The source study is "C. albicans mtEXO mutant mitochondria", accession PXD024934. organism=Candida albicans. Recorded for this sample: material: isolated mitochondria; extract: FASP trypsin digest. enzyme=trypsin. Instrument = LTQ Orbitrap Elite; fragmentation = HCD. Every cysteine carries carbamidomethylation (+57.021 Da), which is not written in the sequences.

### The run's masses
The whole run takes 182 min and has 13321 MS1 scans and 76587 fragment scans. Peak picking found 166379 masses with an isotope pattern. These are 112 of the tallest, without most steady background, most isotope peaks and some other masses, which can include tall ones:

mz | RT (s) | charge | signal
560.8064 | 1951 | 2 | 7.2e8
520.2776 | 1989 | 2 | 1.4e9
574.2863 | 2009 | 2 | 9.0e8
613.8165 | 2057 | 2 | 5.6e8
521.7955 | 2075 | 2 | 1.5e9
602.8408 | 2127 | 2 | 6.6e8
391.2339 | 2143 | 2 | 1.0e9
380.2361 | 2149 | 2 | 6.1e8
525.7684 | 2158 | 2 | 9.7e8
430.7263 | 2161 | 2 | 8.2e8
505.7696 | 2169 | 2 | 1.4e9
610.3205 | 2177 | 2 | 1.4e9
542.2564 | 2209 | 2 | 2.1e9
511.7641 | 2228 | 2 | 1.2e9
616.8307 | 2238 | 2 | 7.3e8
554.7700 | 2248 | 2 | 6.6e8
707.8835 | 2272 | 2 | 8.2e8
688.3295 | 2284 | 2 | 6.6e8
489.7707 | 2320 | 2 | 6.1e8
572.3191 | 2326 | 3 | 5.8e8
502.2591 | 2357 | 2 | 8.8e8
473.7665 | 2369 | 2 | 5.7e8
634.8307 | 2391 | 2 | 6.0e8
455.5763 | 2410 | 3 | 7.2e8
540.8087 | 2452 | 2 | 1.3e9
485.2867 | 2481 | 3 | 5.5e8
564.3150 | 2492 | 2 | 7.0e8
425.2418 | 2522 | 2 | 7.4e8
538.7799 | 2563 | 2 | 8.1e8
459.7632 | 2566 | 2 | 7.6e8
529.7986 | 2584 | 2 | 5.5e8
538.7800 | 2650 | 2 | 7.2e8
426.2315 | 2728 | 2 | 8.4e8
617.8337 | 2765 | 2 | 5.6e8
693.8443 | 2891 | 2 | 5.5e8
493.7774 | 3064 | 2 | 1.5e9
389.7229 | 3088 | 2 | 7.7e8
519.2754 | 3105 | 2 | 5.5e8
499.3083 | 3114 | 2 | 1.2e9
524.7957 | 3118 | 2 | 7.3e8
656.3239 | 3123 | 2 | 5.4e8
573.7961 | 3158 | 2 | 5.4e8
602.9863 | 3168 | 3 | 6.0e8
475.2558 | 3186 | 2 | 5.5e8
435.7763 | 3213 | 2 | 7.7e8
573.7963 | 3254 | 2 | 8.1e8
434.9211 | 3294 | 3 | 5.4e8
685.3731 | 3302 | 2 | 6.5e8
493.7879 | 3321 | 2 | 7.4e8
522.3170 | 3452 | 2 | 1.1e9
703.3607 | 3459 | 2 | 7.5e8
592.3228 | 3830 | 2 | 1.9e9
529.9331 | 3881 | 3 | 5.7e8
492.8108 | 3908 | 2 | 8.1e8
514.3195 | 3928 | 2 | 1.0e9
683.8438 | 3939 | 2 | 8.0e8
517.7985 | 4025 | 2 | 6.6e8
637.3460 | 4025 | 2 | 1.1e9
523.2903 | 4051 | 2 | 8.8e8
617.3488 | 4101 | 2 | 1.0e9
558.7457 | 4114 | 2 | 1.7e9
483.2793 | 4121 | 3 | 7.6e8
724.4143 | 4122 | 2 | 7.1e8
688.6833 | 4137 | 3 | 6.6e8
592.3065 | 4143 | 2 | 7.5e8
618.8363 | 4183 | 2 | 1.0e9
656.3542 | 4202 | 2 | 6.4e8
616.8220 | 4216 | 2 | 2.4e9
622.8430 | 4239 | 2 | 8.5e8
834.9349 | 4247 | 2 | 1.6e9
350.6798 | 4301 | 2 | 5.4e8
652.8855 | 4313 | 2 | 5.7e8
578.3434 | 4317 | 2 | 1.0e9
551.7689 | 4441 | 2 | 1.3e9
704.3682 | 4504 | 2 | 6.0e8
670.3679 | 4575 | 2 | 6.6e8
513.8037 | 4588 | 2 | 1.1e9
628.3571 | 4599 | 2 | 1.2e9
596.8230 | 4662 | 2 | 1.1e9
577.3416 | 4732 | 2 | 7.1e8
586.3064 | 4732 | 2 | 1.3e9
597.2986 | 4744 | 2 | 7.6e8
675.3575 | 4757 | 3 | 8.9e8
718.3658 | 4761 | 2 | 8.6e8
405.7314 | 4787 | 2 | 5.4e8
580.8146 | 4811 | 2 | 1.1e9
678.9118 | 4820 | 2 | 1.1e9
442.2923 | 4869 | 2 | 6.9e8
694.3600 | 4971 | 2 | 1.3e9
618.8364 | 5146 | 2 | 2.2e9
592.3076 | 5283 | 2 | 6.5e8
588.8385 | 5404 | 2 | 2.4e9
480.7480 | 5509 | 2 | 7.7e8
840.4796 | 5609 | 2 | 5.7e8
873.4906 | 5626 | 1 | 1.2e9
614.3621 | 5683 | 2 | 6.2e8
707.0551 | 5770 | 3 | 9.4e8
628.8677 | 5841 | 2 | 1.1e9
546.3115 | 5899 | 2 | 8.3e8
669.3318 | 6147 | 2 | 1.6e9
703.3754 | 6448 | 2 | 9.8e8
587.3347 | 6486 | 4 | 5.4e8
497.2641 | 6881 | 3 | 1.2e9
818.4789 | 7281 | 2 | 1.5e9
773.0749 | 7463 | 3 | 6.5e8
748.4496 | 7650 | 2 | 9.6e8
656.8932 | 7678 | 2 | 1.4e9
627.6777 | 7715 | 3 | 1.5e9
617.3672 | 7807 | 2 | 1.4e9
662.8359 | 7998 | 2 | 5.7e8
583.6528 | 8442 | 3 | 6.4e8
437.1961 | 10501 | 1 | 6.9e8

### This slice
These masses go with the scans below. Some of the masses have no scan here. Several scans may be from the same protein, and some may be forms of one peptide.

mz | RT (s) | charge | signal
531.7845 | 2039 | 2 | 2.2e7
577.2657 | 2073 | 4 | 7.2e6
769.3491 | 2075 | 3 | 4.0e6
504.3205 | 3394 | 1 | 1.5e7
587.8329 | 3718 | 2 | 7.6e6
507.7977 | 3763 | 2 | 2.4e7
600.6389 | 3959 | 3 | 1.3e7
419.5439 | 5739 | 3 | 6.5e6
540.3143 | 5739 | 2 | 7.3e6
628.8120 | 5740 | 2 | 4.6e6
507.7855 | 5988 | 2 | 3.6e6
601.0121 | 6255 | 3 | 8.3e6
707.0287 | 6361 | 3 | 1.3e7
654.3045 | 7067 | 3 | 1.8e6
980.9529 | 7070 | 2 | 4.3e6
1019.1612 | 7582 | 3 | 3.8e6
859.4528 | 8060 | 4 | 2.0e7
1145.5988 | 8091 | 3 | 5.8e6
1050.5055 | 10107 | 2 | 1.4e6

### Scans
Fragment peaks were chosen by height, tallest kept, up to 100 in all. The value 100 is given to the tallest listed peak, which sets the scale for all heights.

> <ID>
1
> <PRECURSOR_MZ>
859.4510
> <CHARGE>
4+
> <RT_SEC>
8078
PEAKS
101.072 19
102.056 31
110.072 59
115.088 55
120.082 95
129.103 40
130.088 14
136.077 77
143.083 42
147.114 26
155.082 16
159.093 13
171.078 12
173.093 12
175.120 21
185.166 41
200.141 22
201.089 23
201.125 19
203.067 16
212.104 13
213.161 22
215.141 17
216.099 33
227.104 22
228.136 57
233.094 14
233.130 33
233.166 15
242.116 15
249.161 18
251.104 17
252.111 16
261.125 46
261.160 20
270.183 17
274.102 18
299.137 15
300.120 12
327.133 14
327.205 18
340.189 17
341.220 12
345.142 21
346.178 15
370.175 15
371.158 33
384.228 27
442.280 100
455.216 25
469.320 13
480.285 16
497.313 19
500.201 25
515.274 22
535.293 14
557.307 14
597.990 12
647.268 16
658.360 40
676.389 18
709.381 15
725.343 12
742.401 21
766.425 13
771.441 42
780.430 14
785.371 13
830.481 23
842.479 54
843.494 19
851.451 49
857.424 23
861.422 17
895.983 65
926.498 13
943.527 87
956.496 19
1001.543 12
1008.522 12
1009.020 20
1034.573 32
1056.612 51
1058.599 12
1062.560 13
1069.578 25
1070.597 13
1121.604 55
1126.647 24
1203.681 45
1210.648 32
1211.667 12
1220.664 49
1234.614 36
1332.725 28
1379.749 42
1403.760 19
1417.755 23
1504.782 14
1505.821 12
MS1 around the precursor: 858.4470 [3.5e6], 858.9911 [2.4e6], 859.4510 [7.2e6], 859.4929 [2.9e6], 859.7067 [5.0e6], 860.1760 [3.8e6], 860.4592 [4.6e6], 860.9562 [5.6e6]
Putative peptide: AASDAELNNSPIHLLTGVHNPNVLVDQVGPWR selected as M+1 (prob. 75%) / AASDAELNNSPIHLLTGVHN(deam)PNVLVDQVGPWR (prob. 10%)
From: Phospholipid-transporting ATPase (DNF1, A0A1D8PJN3)
Annotated peaks (first sequence): 110.072 = imm. H | 115.088 = a2 | 143.083 = b2 | 1379.749 = y12 | 102.056 = imm. E | 1069.578 = y9 | 857.424 = y7 | 515.274 = y4 | 345.142 = b4 | 175.120 = y1 | 742.401 = y6 | 101.072 = imm. Q | 956.496 = y8 | 535.293 = y9^2+ | 327.133 = b4-H2O | 159.093 = imm. W | 212.104 = b3-H2O

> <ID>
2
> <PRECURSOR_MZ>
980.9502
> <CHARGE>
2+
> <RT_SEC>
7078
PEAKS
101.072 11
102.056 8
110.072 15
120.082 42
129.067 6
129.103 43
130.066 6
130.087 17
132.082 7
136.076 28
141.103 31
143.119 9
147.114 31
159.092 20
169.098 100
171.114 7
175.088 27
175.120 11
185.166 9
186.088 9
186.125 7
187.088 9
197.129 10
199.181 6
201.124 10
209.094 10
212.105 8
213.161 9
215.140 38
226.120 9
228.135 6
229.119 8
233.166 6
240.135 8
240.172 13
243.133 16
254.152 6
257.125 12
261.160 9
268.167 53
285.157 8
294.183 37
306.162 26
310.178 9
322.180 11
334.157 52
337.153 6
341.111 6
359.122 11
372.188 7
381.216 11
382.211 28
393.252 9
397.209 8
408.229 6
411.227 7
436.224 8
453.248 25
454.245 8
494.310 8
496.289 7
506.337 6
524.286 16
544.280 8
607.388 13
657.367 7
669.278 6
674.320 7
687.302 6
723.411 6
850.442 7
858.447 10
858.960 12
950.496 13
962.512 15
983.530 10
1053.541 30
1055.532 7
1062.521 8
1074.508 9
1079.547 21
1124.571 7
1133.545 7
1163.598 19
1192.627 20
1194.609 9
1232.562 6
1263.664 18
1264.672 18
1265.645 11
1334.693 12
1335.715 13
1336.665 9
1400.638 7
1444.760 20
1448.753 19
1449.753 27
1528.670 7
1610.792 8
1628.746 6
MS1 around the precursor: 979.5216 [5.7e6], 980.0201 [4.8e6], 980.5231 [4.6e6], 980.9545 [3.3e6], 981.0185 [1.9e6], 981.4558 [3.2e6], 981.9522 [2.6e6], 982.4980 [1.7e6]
Putative peptide: FWVECDAPNANLYSFK (prob. 99%)
From: Phospholipid-transporting ATPase (DNF1, A0A1D8PJN3)
Annotated peaks: 334.157 = b2 | 129.103 = y1-H2O | 120.082 = imm. F | 294.183 = y2 | 147.114 = y1 | 1053.541 = y9 | 136.076 = imm. Y | 306.162 = a2 | 159.092 = imm. W | 130.087 = y1-NH3 | 381.216 = y3 | 102.056 = imm. E | 544.280 = y4 | 657.367 = y5 | 1124.571 = y10 | 1528.670 = y13
Probable second peptide in the scan: EIPAVNAAIENNDTLVFK, charge 2, m/z 979.52; its peaks: 393.252 = y3 | 411.227 = b4 | 506.337 = y4 | 607.388 = y5 | 950.496 = y8 | 1079.547 = y9 | 1192.627 = y10 | 1263.664 = y11 | 1448.753 = y13

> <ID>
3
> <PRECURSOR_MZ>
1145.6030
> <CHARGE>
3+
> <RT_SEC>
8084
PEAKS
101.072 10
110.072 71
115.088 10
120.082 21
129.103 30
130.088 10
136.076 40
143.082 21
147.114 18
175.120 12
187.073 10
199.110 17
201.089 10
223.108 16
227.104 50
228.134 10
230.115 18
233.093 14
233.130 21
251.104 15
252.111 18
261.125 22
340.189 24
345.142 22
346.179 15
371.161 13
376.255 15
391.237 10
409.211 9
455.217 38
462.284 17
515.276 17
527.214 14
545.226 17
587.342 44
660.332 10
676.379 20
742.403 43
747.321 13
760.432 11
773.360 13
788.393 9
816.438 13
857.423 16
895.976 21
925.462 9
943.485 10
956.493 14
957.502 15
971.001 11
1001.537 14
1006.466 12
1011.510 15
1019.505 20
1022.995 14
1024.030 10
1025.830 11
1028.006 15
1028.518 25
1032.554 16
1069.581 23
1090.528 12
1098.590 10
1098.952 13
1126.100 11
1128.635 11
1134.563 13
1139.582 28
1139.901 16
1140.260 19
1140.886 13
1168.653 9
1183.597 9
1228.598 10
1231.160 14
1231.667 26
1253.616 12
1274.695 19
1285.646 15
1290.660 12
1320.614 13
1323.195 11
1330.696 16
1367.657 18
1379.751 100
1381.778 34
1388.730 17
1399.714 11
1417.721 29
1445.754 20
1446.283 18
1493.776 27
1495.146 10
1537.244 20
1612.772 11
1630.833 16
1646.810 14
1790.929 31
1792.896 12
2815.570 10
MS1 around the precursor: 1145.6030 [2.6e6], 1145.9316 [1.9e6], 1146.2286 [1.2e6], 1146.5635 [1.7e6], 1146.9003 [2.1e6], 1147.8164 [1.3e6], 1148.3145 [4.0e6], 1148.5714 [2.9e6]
Putative peptide: AASDAELNNSPIHLLTGVHNPNVLVDQVGPWR selected as M+1 (prob. 98%)
From: Phospholipid-transporting ATPase (DNF1, A0A1D8PJN3)
Annotated peaks: 1379.751 = y12 | 110.072 = imm. H | 742.403 = y6 | 1139.582 = p-NH3^3+ | 1493.776 = y13 | 1231.667 = y22^2+ iso1 | 1069.581 = y9 | 345.142 = b4 | 143.082 = b2 | 1019.505 = b20-NH3^2+ | 1274.695 = y23^2+ | 230.115 = b3 | 545.226 = b6 | 515.276 = y4 | 1388.730 = y25^2+ | 857.423 = y7 | 1630.833 = y14 | 1028.006 = b20^2+ | 957.502 = y8 iso1 | 956.493 = y8 | 1231.160 = y22^2+ | 527.214 = b6-H2O | 1320.614 = b13 | 175.120 = y1 | 1323.195 = y24-NH3^2+ | 971.001 = b19^2+ | 1126.100 = y20^2+ | 115.088 = a2 | 101.072 = imm. Q | 1168.653 = y10

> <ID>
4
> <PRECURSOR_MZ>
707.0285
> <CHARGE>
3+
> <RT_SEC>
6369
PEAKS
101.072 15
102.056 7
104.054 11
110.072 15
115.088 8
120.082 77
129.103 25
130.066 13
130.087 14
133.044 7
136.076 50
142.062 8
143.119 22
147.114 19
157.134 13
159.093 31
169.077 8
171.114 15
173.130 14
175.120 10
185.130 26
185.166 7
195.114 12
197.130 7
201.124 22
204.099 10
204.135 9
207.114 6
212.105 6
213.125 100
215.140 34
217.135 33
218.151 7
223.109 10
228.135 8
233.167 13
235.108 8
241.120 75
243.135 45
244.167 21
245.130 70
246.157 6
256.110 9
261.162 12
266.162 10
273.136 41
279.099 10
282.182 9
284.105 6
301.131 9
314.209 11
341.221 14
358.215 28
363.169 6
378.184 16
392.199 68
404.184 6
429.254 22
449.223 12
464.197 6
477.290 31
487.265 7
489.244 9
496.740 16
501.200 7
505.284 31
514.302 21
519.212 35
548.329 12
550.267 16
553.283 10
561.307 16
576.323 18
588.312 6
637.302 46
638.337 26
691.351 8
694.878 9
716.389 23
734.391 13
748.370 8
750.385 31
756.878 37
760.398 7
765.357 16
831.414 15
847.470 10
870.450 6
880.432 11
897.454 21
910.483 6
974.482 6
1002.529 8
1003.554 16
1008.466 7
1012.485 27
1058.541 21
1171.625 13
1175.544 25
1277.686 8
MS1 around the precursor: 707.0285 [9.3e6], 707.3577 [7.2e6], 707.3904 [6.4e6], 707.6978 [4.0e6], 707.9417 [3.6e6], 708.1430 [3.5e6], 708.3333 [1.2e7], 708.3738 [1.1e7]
Putative peptide: unknown

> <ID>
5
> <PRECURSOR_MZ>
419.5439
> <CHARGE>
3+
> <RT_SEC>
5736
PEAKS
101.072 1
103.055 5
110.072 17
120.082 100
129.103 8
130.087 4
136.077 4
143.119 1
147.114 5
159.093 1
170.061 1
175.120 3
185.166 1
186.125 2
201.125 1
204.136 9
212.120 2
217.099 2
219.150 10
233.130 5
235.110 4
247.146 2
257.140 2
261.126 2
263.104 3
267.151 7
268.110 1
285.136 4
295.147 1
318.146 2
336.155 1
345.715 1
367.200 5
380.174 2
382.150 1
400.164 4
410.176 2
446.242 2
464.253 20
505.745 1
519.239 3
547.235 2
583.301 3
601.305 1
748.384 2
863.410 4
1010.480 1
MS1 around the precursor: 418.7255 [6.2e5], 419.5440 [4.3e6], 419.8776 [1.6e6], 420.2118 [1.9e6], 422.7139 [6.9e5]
Putative peptide: VFFDFHPYGK (prob. 99%)
From: Phospholipid-transporting ATPase (DNF1, A0A1D8PJN3)
Annotated peaks: 120.082 = imm. F | 464.253 = y4 | 110.072 = imm. H | 219.150 = a2 | 204.136 = y2 | 129.103 = y1-H2O | 267.151 = internal FF-CO | 367.200 = y3 | 147.114 = y1 | 233.130 = internal PY-CO | 400.164 = internal DFH | 863.410 = y7 | 235.110 = internal FD-CO | 285.136 = internal FH | 130.087 = y1-NH3 | 136.077 = imm. Y | 263.104 = internal FD | 748.384 = y6 | 186.125 = y2-H2O | 261.126 = internal PY | 547.235 = internal FDFH | 257.140 = internal FH-CO | 446.242 = y4-H2O | 410.176 = internal FFD | 318.146 = internal PYG | 247.146 = b2 | 505.745 = y8^2+ | 295.147 = internal FF | 1010.480 = y8

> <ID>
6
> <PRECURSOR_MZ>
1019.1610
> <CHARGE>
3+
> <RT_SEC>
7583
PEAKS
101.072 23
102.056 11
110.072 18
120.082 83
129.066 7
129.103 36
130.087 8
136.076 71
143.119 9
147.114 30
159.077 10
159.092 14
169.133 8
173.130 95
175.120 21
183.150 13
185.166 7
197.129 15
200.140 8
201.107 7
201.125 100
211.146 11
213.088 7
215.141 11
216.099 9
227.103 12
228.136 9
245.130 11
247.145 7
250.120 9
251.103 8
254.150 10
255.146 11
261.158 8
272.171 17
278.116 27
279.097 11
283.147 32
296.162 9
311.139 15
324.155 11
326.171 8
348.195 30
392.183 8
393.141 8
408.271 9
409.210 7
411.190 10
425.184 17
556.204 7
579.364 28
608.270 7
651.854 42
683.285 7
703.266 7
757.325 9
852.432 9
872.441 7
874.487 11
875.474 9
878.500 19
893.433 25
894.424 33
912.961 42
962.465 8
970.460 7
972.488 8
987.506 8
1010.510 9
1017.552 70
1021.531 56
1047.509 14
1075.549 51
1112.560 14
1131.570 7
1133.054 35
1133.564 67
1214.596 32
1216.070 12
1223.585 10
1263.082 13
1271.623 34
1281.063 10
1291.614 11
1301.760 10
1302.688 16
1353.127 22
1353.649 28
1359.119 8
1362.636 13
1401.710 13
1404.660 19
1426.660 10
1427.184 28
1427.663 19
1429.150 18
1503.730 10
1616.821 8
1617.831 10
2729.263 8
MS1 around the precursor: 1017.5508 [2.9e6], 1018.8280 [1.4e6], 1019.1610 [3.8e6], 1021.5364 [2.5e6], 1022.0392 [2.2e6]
Putative peptide: TVFYNYDLPDYMIDSQGRPITQYPR selected as M+3 (prob. 95%)
From: Phospholipid-transporting ATPase (DNF1, A0A1D8PJN3)
Annotated peaks: 201.125 = b2 | 173.130 = a2 | 120.082 = imm. F | 136.076 = imm. Y | 1133.564 = y19^2+ iso1 | 1075.549 = y18^2+ | 912.961 = y15^2+ | 651.854 = y11^2+ | 1133.054 = y19^2+ | 1271.623 = y21^2+ | 1214.596 = y20^2+ | 348.195 = b3 | 101.072 = imm. Q | 1353.127 = y22^2+ | 175.120 = y1 | 425.184 = internal FYN | 272.171 = y2 | 1302.688 = y11 | 1263.082 = y21-NH3^2+ | 874.487 = y7 | 255.146 = y2-NH3 | 324.155 = y5-NH3^2+ | 1426.660 = y23^2+ | 392.183 = internal YDL | 393.141 = internal NYD | 326.171 = internal DLP | 608.270 = b5-NH3 | 556.204 = internal YNYD | 970.460 = y16^2+

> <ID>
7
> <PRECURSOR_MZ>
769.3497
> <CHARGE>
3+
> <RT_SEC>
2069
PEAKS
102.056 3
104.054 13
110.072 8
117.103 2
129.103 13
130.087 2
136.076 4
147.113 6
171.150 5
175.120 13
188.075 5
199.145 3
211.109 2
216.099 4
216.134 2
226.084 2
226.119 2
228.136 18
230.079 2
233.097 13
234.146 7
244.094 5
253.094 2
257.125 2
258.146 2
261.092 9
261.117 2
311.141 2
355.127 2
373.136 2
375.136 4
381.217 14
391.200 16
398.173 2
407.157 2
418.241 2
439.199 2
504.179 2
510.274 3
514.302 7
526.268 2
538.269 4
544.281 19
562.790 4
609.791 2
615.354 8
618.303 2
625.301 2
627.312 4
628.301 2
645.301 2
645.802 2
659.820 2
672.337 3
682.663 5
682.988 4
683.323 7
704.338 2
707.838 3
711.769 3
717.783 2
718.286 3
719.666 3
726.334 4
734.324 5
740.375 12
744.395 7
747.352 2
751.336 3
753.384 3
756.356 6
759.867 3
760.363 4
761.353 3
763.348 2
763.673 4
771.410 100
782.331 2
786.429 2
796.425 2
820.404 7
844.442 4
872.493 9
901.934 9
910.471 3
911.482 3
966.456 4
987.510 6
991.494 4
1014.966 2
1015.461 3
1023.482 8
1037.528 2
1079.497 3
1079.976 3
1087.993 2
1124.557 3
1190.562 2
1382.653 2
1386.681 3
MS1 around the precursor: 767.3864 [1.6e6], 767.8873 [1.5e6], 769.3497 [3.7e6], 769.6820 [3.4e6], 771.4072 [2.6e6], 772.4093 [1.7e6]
Putative peptide: MENEYKEEEHDKETPLER (prob. 99%)
From: Phospholipid-transporting ATPase (DNF1, A0A1D8PJN3)
Annotated peaks: 233.097 = a2 | 104.054 = imm. M | 175.120 = y1 | 261.092 = b2 | 872.493 = y7 | 901.934 = y14^2+ | 615.354 = y5 | 110.072 = imm. H | 1023.482 = y16^2+ | 514.302 = y4 | 683.323 = y11-NH3^2+ | 820.404 = y13^2+ | 744.395 = y6 | 756.356 = y12^2+ | 987.510 = y8 | 763.673 = p-NH3^3+ | 562.790 = y9^2+ | 627.312 = y10^2+ | 375.136 = b3 | 966.456 = y15^2+ | 136.076 = imm. Y | 1015.461 = y16-NH3^2+ iso1 | 102.056 = imm. E | 1079.497 = y17-NH3^2+ | 504.179 = b4 | 398.173 = b6^2+ | 1014.966 = y16-NH3^2+ | 763.348 = p-H2O^3+ | 1087.993 = y17^2+ | 747.352 = y12-H2O^2+ | 1382.653 = y11 | 717.783 = b11^2+ | 407.157 = internal NEY | 373.136 = internal ENE | 355.127 = internal ENE-H2O | 618.303 = y10-H2O^2+

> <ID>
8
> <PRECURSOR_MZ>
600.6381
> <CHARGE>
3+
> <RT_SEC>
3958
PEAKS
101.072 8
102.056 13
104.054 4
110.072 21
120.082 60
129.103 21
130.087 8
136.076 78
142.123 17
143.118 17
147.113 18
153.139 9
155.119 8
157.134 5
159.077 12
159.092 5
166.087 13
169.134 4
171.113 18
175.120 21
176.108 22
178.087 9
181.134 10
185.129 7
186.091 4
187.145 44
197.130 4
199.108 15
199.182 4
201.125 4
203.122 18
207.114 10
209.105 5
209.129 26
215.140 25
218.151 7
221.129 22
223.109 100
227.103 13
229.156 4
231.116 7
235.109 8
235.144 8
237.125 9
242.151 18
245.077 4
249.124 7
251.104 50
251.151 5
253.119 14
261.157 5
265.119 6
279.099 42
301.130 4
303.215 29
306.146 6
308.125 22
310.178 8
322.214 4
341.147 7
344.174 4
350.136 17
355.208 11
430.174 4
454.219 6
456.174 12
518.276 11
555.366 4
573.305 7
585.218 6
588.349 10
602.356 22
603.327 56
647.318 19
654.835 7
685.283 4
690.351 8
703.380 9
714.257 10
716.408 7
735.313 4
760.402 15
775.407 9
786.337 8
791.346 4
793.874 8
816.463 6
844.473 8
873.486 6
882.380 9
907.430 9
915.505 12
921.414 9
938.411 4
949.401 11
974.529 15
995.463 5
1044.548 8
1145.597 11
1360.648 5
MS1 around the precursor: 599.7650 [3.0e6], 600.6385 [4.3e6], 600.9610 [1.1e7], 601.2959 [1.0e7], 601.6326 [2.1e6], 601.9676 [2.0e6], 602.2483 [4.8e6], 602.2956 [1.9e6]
Putative peptide: SYGLAYTEAQQGLDKR (prob. 99%)
From: Phospholipid-transporting ATPase (DNF1, A0A1D8PJN3)
Annotated peaks: 223.109 = a2 | 136.076 = imm. Y | 251.104 = b2 | 303.215 = y2 | 308.125 = b3 | 175.120 = y1 | 242.151 = internal GLA | 102.056 = imm. E | 915.505 = y8 | 1145.597 = y10 | 588.349 = y5 | 775.407 = y14^2+ | 690.351 = y12^2+ | 1044.548 = y9 | 844.473 = y7 | 101.072 = imm. Q | 716.408 = y6 | 654.835 = y11^2+ | 573.305 = y10^2+

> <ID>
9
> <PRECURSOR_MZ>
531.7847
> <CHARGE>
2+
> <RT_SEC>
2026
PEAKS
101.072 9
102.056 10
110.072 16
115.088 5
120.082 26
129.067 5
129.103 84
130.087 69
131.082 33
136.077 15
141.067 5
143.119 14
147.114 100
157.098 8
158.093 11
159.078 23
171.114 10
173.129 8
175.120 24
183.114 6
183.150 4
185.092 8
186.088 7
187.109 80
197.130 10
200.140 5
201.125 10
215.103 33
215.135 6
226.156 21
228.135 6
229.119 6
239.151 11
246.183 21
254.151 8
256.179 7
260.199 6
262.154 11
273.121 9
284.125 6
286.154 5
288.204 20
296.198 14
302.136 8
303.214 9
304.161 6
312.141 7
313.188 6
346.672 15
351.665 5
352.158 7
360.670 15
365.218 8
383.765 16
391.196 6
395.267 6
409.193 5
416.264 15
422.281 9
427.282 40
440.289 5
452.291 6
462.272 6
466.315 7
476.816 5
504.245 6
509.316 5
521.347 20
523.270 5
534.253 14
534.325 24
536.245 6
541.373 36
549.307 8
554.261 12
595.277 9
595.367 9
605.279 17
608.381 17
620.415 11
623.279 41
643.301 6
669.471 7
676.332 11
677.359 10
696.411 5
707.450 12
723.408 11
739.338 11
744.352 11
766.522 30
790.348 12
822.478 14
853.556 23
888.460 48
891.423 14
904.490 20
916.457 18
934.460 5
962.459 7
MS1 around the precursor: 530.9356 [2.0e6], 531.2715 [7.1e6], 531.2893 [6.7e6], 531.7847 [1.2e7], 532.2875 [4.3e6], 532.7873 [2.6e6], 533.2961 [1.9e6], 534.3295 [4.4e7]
Putative peptide: TGNNTISISR (prob. 60%)
From: Nucleolar protein Dnt1-like N-terminal domain-containing protein (CAALFM_C302760CA, A0A1D8PJL3), if the peptide is right
Annotated peaks: 131.082 = a2 | 175.120 = y1 | 159.078 = b2 | 904.490 = y8 | 262.154 = y2 | 158.093 = y1-NH3 | 273.121 = b3 | 462.272 = y4 | 141.067 = b2-H2O | 523.270 = p-NH3^2+

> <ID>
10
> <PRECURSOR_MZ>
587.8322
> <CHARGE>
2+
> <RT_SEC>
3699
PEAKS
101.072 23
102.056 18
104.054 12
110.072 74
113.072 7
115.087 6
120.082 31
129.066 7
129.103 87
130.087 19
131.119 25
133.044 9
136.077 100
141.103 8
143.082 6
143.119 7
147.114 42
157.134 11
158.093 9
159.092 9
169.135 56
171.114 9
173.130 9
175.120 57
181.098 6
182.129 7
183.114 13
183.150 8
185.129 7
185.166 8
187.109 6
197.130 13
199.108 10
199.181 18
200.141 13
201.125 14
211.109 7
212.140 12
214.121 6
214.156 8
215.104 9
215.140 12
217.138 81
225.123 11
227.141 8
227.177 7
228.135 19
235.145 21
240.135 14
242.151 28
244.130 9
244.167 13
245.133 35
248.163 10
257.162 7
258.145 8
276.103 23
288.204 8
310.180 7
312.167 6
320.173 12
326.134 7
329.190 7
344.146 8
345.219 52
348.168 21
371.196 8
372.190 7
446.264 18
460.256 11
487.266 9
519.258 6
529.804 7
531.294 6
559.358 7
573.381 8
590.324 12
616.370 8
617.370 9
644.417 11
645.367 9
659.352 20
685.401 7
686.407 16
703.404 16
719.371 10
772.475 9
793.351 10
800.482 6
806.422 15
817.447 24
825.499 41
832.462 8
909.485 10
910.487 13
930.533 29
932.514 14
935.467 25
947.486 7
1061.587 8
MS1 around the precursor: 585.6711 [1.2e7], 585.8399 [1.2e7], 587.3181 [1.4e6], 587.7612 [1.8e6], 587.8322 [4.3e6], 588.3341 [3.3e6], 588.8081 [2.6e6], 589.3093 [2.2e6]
Putative peptide: IMLNSGITPTK (prob. 99%)
From: Phospholipid-transporting ATPase (DNF1, A0A1D8PJN3)
Annotated peaks: 129.103 = y1-H2O | 217.138 = a2 | 345.219 = y3 | 147.114 = y1 | 245.133 = b2 | 930.533 = y9 | 817.447 = y8 | 130.087 = y1-NH3 | 446.264 = y4 | 703.404 = y7 | 240.135 = internal SGI-H2O | 104.054 = imm. M | 248.163 = y2 | 909.485 = b9-H2O | 616.370 = y6 | 258.145 = internal SGI | 372.190 = internal LNSG | 531.294 = y10^2+

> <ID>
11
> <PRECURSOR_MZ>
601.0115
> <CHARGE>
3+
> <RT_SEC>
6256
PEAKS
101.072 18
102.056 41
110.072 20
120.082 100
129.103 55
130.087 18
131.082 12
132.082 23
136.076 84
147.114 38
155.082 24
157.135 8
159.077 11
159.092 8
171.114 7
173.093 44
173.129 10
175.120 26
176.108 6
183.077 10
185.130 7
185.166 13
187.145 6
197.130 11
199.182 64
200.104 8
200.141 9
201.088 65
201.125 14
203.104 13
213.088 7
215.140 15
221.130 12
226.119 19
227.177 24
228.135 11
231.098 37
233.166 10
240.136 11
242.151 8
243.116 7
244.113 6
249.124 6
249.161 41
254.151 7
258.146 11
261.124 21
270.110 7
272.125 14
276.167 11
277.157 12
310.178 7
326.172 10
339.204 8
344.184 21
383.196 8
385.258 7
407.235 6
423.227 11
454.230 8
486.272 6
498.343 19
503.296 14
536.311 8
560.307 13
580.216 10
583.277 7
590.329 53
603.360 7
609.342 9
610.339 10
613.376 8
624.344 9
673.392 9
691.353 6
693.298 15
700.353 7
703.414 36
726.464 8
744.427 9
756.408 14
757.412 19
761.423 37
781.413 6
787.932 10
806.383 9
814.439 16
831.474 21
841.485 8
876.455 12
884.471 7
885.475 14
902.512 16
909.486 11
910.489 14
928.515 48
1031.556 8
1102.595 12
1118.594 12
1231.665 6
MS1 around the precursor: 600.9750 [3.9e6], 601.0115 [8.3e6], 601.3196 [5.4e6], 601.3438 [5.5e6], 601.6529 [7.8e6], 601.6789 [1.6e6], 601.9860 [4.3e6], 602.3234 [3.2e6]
Putative peptide: LLTEIINKDPQLFEK (prob. 99%)
From: Phospholipid-transporting ATPase (DNF1, A0A1D8PJN3)
Annotated peaks: 120.082 = imm. F | 199.182 = a2 | 129.103 = y1-H2O | 102.056 = imm. E | 147.114 = y1 | 761.423 = y6 | 227.177 = b2 | 344.184 = internal LTE | 130.087 = y1-NH3 | 101.072 = imm. Q | 1118.594 = y9 | 876.455 = y7 | 258.146 = y2-H2O | 423.227 = y3 | 787.932 = y13^2+ | 326.172 = internal LTE-H2O | 536.311 = y4 | 454.230 = internal DPQL | 339.204 = internal PQL | 486.272 = internal PQLF | 1231.665 = y10

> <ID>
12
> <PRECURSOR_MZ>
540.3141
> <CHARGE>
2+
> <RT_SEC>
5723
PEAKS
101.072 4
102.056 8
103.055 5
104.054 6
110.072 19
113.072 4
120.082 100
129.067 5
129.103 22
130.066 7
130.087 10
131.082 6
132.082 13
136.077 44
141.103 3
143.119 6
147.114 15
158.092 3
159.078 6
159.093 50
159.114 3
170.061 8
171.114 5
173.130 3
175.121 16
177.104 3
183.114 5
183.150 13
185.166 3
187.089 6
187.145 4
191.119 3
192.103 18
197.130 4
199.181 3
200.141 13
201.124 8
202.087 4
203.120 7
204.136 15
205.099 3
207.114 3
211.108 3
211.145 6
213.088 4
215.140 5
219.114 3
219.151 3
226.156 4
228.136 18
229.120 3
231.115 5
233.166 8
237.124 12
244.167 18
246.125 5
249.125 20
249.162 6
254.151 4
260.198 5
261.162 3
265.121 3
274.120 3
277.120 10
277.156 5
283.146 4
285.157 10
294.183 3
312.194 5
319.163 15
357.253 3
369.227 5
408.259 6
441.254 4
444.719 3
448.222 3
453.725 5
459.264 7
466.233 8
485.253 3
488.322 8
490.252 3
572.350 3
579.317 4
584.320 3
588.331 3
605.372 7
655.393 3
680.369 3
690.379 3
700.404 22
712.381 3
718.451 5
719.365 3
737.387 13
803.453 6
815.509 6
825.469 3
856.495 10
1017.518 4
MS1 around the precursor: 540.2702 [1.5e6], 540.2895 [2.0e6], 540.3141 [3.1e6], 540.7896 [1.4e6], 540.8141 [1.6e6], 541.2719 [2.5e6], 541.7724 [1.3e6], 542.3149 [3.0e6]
Putative peptide: YTPITFLPK (prob. 99%)
From: Phospholipid-transporting ATPase (DNF1, A0A1D8PJN3)
Annotated peaks: 120.082 = imm. F | 136.077 = imm. Y | 129.103 = y1-H2O | 244.167 = y2 | 147.114 = y1 | 237.124 = a2 | 130.087 = y1-NH3 | 605.372 = y5 | 459.264 = internal PITF | 408.259 = y7^2+ | 815.509 = y7 | 312.194 = internal TPI | 718.451 = y6 | 226.156 = y2-H2O | 294.183 = y5-H2O^2+ | 265.121 = b2 | 572.350 = internal PITFL | 357.253 = y3

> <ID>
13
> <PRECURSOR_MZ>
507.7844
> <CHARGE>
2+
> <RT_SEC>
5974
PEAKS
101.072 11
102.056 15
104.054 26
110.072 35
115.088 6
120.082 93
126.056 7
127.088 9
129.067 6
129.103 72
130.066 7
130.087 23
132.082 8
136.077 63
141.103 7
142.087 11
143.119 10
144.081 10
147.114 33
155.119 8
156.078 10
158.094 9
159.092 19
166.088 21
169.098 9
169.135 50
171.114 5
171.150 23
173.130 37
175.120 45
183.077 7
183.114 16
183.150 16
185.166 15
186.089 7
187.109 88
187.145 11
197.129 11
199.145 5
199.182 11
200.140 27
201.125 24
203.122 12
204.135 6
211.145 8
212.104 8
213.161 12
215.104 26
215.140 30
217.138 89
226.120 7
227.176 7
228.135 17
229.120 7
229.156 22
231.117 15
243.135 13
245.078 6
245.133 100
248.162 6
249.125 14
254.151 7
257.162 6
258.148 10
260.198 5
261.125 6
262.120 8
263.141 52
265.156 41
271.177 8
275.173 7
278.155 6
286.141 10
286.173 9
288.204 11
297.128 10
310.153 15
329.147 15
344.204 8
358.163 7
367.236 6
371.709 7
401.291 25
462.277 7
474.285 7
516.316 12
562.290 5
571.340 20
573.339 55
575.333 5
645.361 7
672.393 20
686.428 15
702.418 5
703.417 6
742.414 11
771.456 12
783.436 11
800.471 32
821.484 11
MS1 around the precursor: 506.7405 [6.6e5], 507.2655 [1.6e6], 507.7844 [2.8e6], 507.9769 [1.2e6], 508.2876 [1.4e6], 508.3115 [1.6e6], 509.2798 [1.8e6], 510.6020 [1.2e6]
Putative peptide: DVNIGDIIR (prob. 99%)
From: Phospholipid-transporting ATPase (DNF1, A0A1D8PJN3)
Annotated peaks: 187.109 = a2 | 573.339 = y5 | 175.120 = y1 | 800.471 = y7 | 215.104 = b2 | 401.291 = y3 | 329.147 = b3 | 686.428 = y6 | 516.316 = y4 | 288.204 = y2 | 783.436 = y7-NH3 | 158.094 = y1-NH3 | 271.177 = y2-NH3

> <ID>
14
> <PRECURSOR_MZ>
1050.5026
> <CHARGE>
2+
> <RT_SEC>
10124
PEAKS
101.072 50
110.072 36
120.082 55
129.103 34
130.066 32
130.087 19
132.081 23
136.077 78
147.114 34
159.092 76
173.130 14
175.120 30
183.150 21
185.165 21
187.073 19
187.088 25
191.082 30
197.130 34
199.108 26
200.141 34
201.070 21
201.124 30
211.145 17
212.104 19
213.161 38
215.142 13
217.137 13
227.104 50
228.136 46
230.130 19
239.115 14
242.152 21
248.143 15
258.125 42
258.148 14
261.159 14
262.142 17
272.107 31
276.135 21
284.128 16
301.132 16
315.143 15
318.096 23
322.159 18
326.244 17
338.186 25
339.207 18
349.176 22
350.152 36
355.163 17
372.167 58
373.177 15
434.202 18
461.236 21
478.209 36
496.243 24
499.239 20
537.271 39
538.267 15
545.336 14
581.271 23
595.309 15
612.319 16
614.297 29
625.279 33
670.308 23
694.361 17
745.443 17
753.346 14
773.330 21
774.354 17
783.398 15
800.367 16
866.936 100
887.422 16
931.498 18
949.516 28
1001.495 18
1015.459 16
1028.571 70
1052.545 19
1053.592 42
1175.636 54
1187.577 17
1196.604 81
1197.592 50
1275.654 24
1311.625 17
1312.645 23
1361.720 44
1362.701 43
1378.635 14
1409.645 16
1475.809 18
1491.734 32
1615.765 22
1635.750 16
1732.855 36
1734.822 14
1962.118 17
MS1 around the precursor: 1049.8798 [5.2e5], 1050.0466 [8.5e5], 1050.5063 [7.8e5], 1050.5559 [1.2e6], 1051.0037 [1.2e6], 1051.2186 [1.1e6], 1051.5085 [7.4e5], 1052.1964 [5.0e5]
Putative peptide: AWNISDDLGQIEYVFSDK (prob. 99%)
From: Phospholipid-transporting ATPase (DNF1, A0A1D8PJN3)
Annotated peaks: 136.077 = imm. Y | 159.092 = imm. W | 372.167 = b3 | 120.082 = imm. F | 101.072 = imm. Q | 258.125 = b2 | 129.103 = y1-H2O | 147.114 = y1 | 496.243 = y4 | 1615.765 = y14 | 349.176 = y3 | 130.087 = y1-NH3 | 230.130 = a2 | 262.142 = y2 | 887.422 = y7 | 595.309 = y5 | 1734.822 = b15-NH3
Probable second peptide in the scan: YWQFISVFPGESIGEIVK, charge 2, m/z 1050.05; its peaks: 350.152 = b2 | 478.209 = b3 | 545.336 = y5 | 625.279 = b4 | 1028.571 = y10 | 1175.636 = y11

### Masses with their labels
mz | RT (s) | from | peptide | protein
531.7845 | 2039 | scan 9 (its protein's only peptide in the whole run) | TGNNTISISR (uncertain) | Nucleolar protein Dnt1-like N-terminal domain-containing protein (A0A1D8PJL3), if the peptide is right (rests on one peptide)
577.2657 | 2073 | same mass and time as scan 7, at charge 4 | MENEYKEEEHDKETPLER | DNF1
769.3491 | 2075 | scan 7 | MENEYKEEEHDKETPLER | DNF1
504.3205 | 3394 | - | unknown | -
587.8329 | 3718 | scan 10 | IMLNSGITPTK | DNF1
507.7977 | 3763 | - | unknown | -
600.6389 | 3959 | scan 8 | SYGLAYTEAQQGLDKR | DNF1
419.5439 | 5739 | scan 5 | VFFDFHPYGK | DNF1
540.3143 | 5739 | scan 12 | YTPITFLPK | DNF1
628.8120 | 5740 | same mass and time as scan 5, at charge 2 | VFFDFHPYGK | DNF1
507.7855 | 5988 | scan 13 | DVNIGDIIR | DNF1
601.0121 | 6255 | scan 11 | LLTEIINKDPQLFEK | DNF1
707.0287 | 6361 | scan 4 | unknown | -
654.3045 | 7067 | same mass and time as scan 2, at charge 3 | FWVECDAPNANLYSFK | DNF1
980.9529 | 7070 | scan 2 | FWVECDAPNANLYSFK | DNF1
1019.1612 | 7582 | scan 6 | TVFYNYDLPDYMIDSQGRPITQYPR selected as M+3 | DNF1
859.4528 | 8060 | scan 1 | AASDAELNNSPIHLLTGVHNPNVLVDQVGPWR selected as M+1 (uncertain) | DNF1
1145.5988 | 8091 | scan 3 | AASDAELNNSPIHLLTGVHNPNVLVDQVGPWR selected as M+1 | DNF1
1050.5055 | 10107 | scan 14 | AWNISDDLGQIEYVFSDK | DNF1

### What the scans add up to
- Scans 1, 2, 3, 5, 6, 7, 8, 10, 11, 12, 13 and 14: 11 peptides of Phospholipid-transporting ATPase (DNF1, A0A1D8PJN3). These scans cover residues 58-82, 90-98, 155-186, 309-317, 378-393, 447-457, 499-508, 567-584, 604-619 and 1359-1391 of its 1479 residues.